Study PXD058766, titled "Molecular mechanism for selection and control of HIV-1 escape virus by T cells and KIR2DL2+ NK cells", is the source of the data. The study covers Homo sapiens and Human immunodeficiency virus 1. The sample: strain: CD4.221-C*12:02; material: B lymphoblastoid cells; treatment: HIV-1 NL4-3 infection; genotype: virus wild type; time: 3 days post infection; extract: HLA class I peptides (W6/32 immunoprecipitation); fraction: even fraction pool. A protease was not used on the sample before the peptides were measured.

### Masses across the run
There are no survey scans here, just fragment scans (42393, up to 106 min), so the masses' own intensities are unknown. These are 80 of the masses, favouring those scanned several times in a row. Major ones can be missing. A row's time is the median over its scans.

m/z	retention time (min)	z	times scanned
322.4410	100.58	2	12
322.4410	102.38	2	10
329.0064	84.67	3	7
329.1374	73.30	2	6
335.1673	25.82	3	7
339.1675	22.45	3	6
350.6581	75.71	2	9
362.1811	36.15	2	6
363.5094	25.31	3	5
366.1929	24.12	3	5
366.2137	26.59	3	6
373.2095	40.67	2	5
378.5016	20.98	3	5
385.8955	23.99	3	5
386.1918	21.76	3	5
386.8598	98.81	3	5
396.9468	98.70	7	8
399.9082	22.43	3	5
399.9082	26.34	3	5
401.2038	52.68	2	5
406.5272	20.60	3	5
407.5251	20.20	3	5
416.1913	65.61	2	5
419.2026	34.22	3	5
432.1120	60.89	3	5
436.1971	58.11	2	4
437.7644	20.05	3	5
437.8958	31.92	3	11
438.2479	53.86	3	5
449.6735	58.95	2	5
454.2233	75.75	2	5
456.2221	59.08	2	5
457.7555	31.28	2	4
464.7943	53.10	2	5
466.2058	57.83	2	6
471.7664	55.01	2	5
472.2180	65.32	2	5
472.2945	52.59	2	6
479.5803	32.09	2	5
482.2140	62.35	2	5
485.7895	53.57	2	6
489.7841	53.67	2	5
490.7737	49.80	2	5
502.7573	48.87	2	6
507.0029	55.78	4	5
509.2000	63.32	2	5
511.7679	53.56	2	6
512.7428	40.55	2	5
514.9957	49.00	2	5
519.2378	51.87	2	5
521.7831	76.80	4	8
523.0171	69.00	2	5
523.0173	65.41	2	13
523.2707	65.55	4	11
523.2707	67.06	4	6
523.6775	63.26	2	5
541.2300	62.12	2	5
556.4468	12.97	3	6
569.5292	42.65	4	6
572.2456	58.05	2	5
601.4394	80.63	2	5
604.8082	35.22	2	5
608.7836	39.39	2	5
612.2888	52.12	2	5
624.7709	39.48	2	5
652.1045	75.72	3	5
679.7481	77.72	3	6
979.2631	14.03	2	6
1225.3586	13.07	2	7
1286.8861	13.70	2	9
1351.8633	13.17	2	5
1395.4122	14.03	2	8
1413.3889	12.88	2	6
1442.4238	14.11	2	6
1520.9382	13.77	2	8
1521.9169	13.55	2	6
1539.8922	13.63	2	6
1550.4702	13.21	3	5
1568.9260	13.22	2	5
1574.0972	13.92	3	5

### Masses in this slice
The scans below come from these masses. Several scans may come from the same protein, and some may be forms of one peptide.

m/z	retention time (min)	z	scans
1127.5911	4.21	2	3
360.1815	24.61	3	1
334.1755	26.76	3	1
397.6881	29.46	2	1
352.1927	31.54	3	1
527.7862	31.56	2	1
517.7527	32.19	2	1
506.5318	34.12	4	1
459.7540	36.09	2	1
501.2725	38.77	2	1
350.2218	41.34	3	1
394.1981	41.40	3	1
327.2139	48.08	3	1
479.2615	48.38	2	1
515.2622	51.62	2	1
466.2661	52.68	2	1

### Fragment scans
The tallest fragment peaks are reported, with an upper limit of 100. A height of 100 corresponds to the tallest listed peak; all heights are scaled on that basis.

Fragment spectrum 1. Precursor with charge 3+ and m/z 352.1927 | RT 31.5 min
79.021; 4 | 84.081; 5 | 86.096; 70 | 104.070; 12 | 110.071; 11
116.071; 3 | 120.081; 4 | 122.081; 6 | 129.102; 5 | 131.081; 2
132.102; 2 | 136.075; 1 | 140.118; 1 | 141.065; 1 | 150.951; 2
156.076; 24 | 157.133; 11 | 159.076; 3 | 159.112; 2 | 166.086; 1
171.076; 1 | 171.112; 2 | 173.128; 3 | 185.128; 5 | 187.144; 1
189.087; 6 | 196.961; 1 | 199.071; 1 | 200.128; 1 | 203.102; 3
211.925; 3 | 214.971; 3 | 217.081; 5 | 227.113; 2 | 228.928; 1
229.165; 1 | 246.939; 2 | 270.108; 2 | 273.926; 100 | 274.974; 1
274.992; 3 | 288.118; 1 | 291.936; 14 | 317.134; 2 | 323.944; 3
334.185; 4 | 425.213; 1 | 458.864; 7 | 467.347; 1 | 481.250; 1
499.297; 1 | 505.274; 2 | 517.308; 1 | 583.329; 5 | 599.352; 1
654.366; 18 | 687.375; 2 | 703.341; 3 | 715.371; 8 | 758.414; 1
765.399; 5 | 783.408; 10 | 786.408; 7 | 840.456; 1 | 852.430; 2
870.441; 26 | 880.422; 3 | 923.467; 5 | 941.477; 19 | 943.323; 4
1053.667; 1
What each peak is:
ion	m/z
y1	156.08
y2	227.11
y5	583.33
y6	654.37
y7	783.41
y8	870.44
y9	941.48
b2	185.13
b7	715.37
y7-H2O	765.40
y8-H2O	852.43
y9-H2O	923.47
a2	157.13
a7	687.38
int(AS-CO)	131.08
int(AS-H2O)	141.07
int(AS)	159.08
int(SE-CO)	189.09
int(SE-H2O)	199.07
int(SE)	217.08
int(ASE-H2O)	270.11
int(ASE)	288.12
immonium L/I	86.10
immonium H	110.07
Putative IDs:
#1 IASEASRLAH | 99%
From: Histone H2B type 1-L (H2BC13, Q99880) (or a close relative)

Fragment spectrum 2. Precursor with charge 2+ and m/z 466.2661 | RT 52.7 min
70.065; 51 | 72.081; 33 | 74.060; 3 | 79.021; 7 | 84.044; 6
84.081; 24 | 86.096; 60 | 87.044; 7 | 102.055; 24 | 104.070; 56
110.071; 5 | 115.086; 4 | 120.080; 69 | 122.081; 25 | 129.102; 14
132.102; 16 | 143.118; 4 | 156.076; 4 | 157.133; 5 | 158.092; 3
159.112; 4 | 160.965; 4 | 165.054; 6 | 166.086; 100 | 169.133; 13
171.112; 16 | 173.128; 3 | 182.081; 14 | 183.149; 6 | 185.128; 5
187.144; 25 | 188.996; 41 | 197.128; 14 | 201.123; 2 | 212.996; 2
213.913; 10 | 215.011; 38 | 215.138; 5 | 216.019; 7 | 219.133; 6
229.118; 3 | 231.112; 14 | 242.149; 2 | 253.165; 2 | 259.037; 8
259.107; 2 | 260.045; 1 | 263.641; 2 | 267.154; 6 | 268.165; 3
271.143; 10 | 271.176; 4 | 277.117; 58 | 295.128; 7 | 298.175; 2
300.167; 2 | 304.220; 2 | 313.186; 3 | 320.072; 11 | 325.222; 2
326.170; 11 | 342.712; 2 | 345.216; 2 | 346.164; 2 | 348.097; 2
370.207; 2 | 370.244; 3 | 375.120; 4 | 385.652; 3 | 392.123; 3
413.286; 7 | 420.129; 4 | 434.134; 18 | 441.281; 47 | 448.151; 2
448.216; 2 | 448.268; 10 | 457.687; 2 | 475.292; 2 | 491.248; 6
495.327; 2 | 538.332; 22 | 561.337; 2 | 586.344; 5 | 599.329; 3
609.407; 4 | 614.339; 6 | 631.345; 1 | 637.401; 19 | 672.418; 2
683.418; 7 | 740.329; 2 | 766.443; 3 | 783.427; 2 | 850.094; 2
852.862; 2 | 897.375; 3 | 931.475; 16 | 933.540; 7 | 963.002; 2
What each peak is:
ion	m/z
y1	166.09
y2	295.13
y4	491.25
b3	271.18
b5	441.28
b6	538.33
b7	637.40
b8	766.44
y2-H2O	277.12
b3-H2O	253.17
a5	413.29
a7	609.41
int(AAV)	242.15
int(AVP)	268.17
int(AAAV)	313.19
int(PVE)	326.17
immonium P	70.07
immonium V	72.08
immonium E-H2O	84.04
immonium K-NH3	84.08
immonium E	102.06
immonium F	120.08
Putative IDs:
#1 KAAAVPVEF | 98%
From: Isocitrate dehydrogenase [NAD] subunit beta, mitochondrial (IDH3B, O43837)

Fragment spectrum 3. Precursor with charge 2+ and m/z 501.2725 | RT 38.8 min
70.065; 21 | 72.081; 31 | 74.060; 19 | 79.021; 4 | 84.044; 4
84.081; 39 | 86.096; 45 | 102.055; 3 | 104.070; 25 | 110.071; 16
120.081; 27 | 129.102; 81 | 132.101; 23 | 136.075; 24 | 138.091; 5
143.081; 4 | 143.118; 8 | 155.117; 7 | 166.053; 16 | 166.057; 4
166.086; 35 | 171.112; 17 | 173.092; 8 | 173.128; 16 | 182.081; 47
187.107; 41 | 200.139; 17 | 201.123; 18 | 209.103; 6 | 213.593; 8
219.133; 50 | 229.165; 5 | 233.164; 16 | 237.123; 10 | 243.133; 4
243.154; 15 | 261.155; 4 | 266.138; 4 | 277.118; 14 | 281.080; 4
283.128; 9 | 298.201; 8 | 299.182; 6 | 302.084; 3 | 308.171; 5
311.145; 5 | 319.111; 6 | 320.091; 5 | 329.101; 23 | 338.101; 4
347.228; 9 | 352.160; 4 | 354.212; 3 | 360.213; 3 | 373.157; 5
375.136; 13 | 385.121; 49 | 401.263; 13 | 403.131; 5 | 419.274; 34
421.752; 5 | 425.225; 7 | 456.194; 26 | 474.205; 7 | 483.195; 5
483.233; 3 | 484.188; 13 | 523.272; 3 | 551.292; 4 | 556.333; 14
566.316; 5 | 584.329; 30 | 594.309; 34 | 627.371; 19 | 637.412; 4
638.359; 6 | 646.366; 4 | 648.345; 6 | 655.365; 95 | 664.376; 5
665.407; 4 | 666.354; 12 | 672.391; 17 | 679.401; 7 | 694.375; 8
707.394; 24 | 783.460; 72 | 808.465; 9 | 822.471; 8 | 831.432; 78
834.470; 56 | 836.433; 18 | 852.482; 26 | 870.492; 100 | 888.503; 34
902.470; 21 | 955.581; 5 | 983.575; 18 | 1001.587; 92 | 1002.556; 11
What each peak is:
ion	m/z
y1	166.09
y2	237.12
y6	694.38
y7	831.43
y8	902.47
b2	171.11
b3	308.17
b5	551.29
b6	664.38
b6-H2O	646.37
a2	143.12
immonium V	72.08
immonium T	74.06
immonium K-NH3	84.08
immonium L/I	86.10
immonium H	110.07
immonium F	120.08
Putative IDs:
#1 VAHDKITAF | 99%
From: ATP-binding cassette sub-family A member 2 (ABCA2, Q9BZC7)

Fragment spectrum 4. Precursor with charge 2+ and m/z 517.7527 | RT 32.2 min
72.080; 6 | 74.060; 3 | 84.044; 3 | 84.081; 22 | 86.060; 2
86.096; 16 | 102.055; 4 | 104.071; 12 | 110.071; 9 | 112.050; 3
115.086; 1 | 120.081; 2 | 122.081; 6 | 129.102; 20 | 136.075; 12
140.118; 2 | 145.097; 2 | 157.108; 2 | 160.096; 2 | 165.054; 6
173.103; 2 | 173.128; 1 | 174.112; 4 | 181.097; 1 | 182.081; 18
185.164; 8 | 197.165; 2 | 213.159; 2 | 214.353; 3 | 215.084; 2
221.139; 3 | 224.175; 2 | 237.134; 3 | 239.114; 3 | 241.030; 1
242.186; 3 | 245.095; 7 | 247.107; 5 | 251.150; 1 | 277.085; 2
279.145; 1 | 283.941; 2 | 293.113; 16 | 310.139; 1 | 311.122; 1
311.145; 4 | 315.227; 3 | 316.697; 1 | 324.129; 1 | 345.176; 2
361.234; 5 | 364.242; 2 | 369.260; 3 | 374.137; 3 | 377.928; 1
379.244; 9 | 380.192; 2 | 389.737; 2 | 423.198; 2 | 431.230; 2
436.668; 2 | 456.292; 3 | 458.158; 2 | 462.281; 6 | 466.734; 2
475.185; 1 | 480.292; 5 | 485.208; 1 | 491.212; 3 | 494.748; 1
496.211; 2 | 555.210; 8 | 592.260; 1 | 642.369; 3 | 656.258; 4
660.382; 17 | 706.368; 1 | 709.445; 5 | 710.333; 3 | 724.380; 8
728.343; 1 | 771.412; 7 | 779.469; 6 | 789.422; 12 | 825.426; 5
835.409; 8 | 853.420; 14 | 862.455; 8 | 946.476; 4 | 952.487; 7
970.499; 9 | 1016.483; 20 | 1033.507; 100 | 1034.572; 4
What each peak is:
ion	m/z
y1	182.08
y2	311.12
y3	458.16
y4	555.21
y5	656.26
b2	242.19
b3	379.24
b4	480.29
b6	724.38
b7	853.42
y2-H2O	293.11
y4-CH4SO	491.21
y5-CH4SO	592.26
b2-H2O	224.18
b3-H2O	361.23
b4-H2O	462.28
b6-CH4SO	660.38
b6-H2O	706.37
b7-CH4SO	789.42
b7-H2O	835.41
a7	825.43
int(PM(ox)E)	374.14
int(TPM(ox)E)	475.19
immonium T	74.06
immonium E-H2O	84.04
immonium K-NH3	84.08
immonium L/I	86.10
immonium E	102.06
immonium H	110.07
immonium Y	136.08
Putative IDs:
#1 KIHTPM(ox)EY | 99%
From: Isocitrate dehydrogenase [NAD] subunit beta, mitochondrial (IDH3B, O43837)

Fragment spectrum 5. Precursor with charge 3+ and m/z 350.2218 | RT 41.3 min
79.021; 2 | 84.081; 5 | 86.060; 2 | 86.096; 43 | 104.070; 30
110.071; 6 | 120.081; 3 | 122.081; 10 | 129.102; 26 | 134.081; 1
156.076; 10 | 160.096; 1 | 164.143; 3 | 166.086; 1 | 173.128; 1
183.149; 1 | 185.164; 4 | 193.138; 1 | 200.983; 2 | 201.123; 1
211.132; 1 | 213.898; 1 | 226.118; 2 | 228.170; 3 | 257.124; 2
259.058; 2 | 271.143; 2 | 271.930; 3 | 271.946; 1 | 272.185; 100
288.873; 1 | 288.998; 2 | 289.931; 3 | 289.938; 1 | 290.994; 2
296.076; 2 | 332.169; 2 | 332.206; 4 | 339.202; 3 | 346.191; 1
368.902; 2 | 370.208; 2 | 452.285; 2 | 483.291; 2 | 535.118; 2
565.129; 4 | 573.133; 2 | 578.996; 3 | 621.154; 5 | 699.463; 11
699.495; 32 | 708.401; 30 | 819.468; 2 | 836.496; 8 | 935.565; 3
What each peak is:
ion	m/z
y1	156.08
y2	257.12
y3	370.21
y4	483.29
y6	708.40
y7	836.50
y8	935.57
y6-NH3²⁺	346.19
y7-NH3	819.47
a2	185.16
int(PQI)	339.20
int(PQIL)	452.29
immonium K-NH3	84.08
immonium L/I	86.10
immonium H	110.07
Putative IDs:
#1 IVKPQILTH | 99%
From: Polyhomeotic-like protein 1 (PHC1, P78364) (or a close relative)

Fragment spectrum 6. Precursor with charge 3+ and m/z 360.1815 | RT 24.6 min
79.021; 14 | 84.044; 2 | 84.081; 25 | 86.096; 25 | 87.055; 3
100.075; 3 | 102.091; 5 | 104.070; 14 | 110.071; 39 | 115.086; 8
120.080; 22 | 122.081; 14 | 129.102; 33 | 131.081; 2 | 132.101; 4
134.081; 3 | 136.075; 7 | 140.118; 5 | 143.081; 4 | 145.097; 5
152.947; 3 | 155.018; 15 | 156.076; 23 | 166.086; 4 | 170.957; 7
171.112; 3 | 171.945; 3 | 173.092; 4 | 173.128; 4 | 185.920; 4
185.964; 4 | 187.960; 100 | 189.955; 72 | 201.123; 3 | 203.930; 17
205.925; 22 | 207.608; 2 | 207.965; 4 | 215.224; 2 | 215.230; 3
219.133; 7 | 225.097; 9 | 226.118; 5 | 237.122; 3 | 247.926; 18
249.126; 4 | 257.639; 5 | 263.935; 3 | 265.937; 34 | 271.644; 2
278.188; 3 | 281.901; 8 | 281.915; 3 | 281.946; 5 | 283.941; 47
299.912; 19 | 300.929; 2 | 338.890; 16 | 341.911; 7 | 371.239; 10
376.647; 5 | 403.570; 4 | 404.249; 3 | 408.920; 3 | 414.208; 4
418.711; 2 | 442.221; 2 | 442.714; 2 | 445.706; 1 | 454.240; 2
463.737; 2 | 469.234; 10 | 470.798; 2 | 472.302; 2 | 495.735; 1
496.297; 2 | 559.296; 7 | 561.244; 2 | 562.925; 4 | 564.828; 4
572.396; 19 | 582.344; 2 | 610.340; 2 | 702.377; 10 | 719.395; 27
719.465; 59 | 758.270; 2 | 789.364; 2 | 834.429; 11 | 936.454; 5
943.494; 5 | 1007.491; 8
What each peak is:
ion	m/z
y1	132.10
y2	219.13
y4	404.25
y8	936.45
y9	1007.49
b2	143.08
b4	414.21
b4²⁺	207.61
b5	561.24
y2-H2O	201.12
y9-CH4SO	943.49
y9-NH3²⁺	495.74
a2	115.09
immonium K-NH3	84.08
immonium L/I	86.10
immonium N	87.06
Putative IDs:
#1 AARDM(ox)NGKSL | 90%
From: RNA-binding motif protein, X chromosome (RBMX, P38159) (or a close relative)

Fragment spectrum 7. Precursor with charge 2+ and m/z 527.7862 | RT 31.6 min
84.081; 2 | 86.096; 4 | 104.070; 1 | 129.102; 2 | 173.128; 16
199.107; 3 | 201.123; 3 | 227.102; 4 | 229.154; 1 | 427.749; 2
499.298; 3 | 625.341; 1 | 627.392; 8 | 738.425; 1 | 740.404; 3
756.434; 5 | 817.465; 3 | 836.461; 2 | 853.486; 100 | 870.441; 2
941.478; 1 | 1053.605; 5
What each peak is:
ion	m/z
y8	870.44
y9	941.48
immonium L/I	86.10
Putative IDs:
#1 IASEASRLAH | 60%
#2 LADGQAGRGLP | 10%
#3 ISGGSGPRPLN | 5%
#4 something else | 25%
From: Histone H2B type 1-L (H2BC13, Q99880) (or a close relative), if the peptide is right

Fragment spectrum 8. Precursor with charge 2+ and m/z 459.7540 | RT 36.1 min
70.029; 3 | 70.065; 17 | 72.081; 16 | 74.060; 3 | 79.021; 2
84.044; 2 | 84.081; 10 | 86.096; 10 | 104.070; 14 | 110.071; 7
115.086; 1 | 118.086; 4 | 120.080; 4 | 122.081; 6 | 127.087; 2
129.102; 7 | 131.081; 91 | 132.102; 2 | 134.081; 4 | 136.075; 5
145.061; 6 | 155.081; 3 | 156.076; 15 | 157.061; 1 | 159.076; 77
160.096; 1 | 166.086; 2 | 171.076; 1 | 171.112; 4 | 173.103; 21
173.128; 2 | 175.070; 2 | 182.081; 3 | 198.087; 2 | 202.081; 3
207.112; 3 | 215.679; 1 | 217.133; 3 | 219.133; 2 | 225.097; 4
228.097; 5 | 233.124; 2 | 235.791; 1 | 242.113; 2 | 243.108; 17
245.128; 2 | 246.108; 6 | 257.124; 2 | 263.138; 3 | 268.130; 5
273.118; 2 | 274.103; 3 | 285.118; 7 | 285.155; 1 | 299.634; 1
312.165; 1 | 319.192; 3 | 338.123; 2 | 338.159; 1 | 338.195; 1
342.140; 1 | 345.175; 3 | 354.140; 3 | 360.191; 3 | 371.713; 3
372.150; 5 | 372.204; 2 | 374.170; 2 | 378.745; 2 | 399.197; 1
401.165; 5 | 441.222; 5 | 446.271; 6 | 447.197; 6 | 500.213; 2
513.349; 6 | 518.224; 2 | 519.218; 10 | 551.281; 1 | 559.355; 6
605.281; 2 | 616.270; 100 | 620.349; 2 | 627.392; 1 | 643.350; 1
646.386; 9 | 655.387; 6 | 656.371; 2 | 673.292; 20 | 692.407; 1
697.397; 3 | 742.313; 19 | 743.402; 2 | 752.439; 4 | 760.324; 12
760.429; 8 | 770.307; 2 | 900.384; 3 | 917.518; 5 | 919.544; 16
What each peak is:
ion	m/z
y1	118.09
y2	219.13
y4	446.27
y5	559.36
y6	646.39
y7	760.43
b2	159.08
b3	273.12
y7-NH3	743.40
y7-H2O²⁺	371.71
y7-NH3²⁺	372.20
b4-H2O	342.14
a2	131.08
immonium V	72.08
immonium T	74.06
immonium L/I	86.10
Putative IDs:
#1 SANSIRATV | 99%
From: E3 ubiquitin-protein ligase UBR5 (UBR5, O95071)

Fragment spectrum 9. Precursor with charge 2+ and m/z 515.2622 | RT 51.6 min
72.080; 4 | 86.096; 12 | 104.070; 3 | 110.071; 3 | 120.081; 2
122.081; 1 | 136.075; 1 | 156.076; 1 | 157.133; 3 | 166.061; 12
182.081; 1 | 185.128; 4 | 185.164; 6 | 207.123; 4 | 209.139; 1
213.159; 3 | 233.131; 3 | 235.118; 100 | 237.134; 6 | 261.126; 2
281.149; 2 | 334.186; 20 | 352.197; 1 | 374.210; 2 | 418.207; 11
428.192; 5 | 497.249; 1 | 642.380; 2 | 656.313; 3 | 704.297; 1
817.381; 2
What each peak is:
ion	m/z
y6	656.31
b2	261.13
b3	374.21
a2	233.13
immonium L/I	86.10
immonium H	110.07
immonium F	120.08
Putative IDs:
#1 M(ox)IIPAQGHF | 45%
#2 something else | 55%
From: Protein ERGIC-53 (LMAN1, P49257), if the peptide is right

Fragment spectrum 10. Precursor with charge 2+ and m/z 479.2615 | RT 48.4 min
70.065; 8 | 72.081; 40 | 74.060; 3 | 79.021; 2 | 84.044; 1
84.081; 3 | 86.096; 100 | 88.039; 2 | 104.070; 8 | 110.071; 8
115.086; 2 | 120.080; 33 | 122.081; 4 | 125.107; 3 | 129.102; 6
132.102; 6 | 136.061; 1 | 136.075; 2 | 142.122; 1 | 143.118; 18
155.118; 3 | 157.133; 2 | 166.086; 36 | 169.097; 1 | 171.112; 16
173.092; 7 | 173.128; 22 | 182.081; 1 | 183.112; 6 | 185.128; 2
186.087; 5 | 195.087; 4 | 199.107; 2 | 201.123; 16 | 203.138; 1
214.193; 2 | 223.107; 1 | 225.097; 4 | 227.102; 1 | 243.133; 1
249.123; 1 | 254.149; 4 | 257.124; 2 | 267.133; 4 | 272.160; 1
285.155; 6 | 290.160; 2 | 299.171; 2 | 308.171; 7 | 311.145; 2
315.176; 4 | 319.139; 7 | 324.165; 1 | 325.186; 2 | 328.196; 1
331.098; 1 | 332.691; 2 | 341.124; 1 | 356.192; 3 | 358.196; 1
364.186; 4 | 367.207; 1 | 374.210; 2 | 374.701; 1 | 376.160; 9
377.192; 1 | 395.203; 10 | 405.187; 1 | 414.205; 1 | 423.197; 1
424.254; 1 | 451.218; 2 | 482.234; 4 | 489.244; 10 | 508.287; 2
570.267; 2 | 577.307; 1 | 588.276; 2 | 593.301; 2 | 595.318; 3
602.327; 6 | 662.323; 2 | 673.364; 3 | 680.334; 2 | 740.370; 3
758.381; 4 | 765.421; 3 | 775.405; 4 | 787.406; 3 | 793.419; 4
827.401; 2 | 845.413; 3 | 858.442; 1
What each peak is:
ion	m/z
y1	182.08
y2	319.14
y3	376.16
y4	489.24
y5	602.33
y6	673.36
y7	787.41
y8	858.44
b2	171.11
b3	285.16
b4	356.19
a2	143.12
a4	328.20
int(AI-CO)	157.13
int(AI)	185.13
int(AN)	186.09
int(GH)	195.09
int(ANA)	257.12
int(NAI)	299.17
int(IGH)	308.17
immonium V	72.08
immonium L/I	86.10
immonium H	110.07
immonium Y	136.08
Putative IDs:
#1 VANAIIGHY | 99%
From: Cytochrome b-c1 complex subunit 1, mitochondrial (UQCRC1, P31930)

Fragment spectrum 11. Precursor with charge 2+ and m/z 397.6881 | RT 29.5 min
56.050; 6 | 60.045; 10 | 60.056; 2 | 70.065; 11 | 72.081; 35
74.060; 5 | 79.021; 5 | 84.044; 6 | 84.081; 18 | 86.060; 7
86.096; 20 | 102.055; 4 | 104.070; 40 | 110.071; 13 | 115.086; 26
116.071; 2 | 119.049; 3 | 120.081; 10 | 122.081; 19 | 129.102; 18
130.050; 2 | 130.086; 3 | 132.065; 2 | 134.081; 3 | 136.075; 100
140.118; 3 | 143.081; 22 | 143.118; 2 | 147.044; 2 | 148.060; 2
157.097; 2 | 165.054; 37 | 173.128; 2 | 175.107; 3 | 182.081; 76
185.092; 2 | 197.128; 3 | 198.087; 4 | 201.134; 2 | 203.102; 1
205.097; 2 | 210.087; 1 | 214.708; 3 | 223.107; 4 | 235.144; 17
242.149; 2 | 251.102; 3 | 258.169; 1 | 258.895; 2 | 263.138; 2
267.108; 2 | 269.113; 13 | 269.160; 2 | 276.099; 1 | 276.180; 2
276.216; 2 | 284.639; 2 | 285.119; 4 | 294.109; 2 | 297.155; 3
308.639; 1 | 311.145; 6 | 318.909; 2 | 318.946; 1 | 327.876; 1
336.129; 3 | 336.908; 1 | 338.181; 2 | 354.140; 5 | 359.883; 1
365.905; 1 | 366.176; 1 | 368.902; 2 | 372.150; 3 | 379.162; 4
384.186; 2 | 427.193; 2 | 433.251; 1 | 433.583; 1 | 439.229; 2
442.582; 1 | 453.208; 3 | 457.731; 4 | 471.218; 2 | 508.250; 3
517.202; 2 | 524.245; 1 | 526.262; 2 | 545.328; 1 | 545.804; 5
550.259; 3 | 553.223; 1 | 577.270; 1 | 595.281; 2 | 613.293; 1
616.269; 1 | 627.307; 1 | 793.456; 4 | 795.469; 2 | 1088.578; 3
What each peak is:
ion	m/z
y1	182.08
y2	269.11
b2	143.08
b7	526.26
b8	613.29
y2-H2O	251.10
b7-H2O	508.25
b8-H2O	595.28
a2	115.09
immonium S	60.05
immonium P	70.07
immonium T	74.06
immonium Y	136.08
Putative IDs:
#1 AAAGGPTSY | 75%
#2 something else | 25%
From: mRNA decay activator protein ZFP36L2 (ZFP36L2, P47974), if the peptide is right

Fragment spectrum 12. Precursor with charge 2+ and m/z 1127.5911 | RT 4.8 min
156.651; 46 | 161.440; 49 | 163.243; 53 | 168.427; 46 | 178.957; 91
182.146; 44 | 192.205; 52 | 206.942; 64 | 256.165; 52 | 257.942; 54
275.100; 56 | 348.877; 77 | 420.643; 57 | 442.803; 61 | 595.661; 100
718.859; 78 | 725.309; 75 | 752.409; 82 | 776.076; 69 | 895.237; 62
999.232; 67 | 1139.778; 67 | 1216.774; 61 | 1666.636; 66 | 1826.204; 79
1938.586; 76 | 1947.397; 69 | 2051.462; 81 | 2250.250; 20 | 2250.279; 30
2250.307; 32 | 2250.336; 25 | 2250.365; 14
What each peak is: no assignments
Putative IDs: unknown

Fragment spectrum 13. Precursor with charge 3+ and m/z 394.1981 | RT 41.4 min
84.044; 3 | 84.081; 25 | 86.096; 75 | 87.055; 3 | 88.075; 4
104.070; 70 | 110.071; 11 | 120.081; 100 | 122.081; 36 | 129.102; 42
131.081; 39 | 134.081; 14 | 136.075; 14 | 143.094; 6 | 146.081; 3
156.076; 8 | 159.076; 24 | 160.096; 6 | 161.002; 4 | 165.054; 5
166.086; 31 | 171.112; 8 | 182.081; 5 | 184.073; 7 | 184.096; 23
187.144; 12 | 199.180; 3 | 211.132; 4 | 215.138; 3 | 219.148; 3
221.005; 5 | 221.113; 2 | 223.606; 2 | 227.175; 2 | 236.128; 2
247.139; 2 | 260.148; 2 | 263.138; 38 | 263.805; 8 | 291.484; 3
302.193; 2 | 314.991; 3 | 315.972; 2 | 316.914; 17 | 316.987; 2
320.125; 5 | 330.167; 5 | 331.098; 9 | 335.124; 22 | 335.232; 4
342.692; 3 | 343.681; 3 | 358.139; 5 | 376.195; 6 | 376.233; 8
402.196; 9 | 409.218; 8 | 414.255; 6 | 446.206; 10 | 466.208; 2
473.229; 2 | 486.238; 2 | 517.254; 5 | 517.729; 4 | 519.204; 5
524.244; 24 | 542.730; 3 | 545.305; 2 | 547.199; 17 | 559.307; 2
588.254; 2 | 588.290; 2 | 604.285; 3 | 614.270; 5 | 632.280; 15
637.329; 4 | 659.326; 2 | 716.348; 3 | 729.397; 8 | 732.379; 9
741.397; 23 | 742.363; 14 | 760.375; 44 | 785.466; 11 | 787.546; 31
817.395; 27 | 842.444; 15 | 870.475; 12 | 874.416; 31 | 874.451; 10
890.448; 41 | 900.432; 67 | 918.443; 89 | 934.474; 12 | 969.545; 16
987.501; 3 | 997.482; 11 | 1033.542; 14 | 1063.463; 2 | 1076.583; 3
What each peak is:
ion	m/z
y1	166.09
y2	263.14
b2	159.08
b4	402.20
b5	473.23
b7²⁺	343.68
b8	817.40
b9	918.44
b9-H2O	900.43
b10-H2O	997.48
a2	131.08
a9	890.45
immonium K-NH3	84.08
immonium F	120.08
Putative IDs:
#1 SAKDARGMTPF | 99%
From: E3 ubiquitin-protein ligase UBR5 (UBR5, O95071)

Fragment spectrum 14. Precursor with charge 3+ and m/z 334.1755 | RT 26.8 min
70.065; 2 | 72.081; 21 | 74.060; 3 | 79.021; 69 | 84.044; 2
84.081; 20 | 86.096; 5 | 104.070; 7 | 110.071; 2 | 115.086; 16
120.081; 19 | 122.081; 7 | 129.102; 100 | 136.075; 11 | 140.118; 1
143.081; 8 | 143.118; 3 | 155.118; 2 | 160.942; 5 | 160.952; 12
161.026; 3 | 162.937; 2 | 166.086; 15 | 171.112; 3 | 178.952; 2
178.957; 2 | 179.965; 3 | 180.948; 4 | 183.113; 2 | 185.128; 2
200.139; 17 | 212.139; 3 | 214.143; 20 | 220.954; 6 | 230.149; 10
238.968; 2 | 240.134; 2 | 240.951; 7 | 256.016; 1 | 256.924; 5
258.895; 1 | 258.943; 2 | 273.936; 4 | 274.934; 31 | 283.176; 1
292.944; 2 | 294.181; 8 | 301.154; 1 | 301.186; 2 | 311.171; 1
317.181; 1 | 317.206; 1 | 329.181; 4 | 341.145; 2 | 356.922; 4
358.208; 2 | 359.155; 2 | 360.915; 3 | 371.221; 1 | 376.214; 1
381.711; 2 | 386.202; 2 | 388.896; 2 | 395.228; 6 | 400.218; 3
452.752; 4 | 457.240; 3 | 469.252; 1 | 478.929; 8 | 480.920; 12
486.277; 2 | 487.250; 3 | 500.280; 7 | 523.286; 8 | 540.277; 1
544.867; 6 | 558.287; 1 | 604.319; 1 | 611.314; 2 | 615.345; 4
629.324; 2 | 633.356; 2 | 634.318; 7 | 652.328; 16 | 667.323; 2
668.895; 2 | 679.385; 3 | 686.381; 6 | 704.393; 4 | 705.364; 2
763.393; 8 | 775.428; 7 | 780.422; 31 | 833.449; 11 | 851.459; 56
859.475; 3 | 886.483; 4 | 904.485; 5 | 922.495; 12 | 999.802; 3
What each peak is: no assignments
Putative IDs: unknown

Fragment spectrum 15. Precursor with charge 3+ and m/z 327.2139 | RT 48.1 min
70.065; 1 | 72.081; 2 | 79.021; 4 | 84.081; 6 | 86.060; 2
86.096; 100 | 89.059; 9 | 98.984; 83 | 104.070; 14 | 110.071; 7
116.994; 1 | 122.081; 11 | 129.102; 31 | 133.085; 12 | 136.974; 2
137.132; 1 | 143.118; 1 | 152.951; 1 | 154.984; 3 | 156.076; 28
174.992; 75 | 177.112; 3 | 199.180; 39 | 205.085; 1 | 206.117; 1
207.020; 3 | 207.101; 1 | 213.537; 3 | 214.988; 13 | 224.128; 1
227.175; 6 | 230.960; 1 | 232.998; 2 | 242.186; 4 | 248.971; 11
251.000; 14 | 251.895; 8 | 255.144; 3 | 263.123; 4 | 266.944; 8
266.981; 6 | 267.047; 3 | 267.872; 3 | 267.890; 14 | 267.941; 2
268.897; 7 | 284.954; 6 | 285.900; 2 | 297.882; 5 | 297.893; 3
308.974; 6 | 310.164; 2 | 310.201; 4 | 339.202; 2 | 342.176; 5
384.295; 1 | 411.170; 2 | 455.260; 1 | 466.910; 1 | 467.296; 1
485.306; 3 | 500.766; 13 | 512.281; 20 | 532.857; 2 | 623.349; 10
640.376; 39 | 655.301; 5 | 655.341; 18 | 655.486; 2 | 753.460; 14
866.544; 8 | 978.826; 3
What each peak is:
ion	m/z
y1	156.08
y2	255.14
y3	342.18
y4	455.26
y5	512.28
y6	640.38
y7	753.46
y8	866.54
b2	227.18
y6-NH3	623.35
a2	199.18
immonium V	72.08
immonium K-NH3	84.08
immonium L/I	86.10
immonium H	110.07
Putative IDs:
#1 LIIKGISVH | 99%
From: TAR DNA-binding protein 43 (TARDBP, Q13148)

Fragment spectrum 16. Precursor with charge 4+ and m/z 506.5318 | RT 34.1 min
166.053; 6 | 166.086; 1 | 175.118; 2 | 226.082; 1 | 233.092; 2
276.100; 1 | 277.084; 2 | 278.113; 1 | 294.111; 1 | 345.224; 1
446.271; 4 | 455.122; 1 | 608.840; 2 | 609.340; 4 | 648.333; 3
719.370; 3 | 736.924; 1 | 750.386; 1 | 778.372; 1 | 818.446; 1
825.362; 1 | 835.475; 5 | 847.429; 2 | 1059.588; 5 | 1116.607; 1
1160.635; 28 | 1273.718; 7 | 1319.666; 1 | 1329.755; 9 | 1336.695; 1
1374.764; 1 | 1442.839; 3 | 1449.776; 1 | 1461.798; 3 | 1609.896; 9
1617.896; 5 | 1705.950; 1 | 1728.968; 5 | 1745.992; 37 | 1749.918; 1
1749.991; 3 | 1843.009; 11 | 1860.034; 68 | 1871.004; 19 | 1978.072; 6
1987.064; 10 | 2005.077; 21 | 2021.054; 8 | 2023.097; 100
What each peak is:
ion	m/z
y1	175.12
y3	345.22
y4	446.27
y9	1059.59
y10	1160.64
y11	1273.72
y12	1374.76
y13	1461.80
y14	1617.90
y15	1745.99
y16	1860.03
b2	278.11
b6	750.39
b11	1336.70
b12	1449.78
b15	1749.92
y15-NH3	1728.97
y16-NH3	1843.01
b11-NH3	1319.67
precursor	2023.10
Putative IDs:
#1 YNKRSTITSREIQTAVR | 99%
From: Histone H2B type 1-K (H2BC12, O60814) (or a close relative)

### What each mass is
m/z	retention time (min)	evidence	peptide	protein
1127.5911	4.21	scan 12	not assigned	-
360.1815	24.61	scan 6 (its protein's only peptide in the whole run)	AARDM(ox)NGKSL	RBMX (or a close relative) (rests on one peptide)
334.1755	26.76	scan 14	not assigned	-
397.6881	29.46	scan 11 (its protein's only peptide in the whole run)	AAAGGPTSY (uncertain)	ZFP36L2, if the peptide is right (rests on one peptide)
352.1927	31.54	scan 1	IASEASRLAH	H2BC13 (or a close relative)
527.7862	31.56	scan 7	IASEASRLAH (uncertain)	H2BC13 (or a close relative), if the peptide is right
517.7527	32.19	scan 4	KIHTPM(ox)EY	IDH3B
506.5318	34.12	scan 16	YNKRSTITSREIQTAVR	H2BC12 (or a close relative)
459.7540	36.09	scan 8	SANSIRATV	UBR5
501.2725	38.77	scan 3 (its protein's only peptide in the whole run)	VAHDKITAF	ABCA2 (rests on one peptide)
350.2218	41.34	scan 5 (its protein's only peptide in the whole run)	IVKPQILTH	PHC1 (or a close relative) (rests on one peptide)
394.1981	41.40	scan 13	SAKDARGMTPF	UBR5
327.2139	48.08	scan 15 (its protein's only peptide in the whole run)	LIIKGISVH	TARDBP (rests on one peptide)
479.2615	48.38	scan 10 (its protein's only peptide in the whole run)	VANAIIGHY	UQCRC1 (rests on one peptide)
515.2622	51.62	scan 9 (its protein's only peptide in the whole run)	M(ox)IIPAQGHF (only a guess)	LMAN1, if the peptide is right (rests on one peptide)
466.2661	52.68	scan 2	KAAAVPVEF	IDH3B

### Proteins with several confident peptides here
- Scans 2 and 4: 2 peptides of Isocitrate dehydrogenase [NAD] subunit beta, mitochondrial (IDH3B, O43837). These scans cover residues 72-80 and 114-121 of its 385 residues.
- Scans 8 and 13: 2 peptides of E3 ubiquitin-protein ligase UBR5 (UBR5, O95071). These scans cover residues 428-436 and 1107-1117 of its 2799 residues.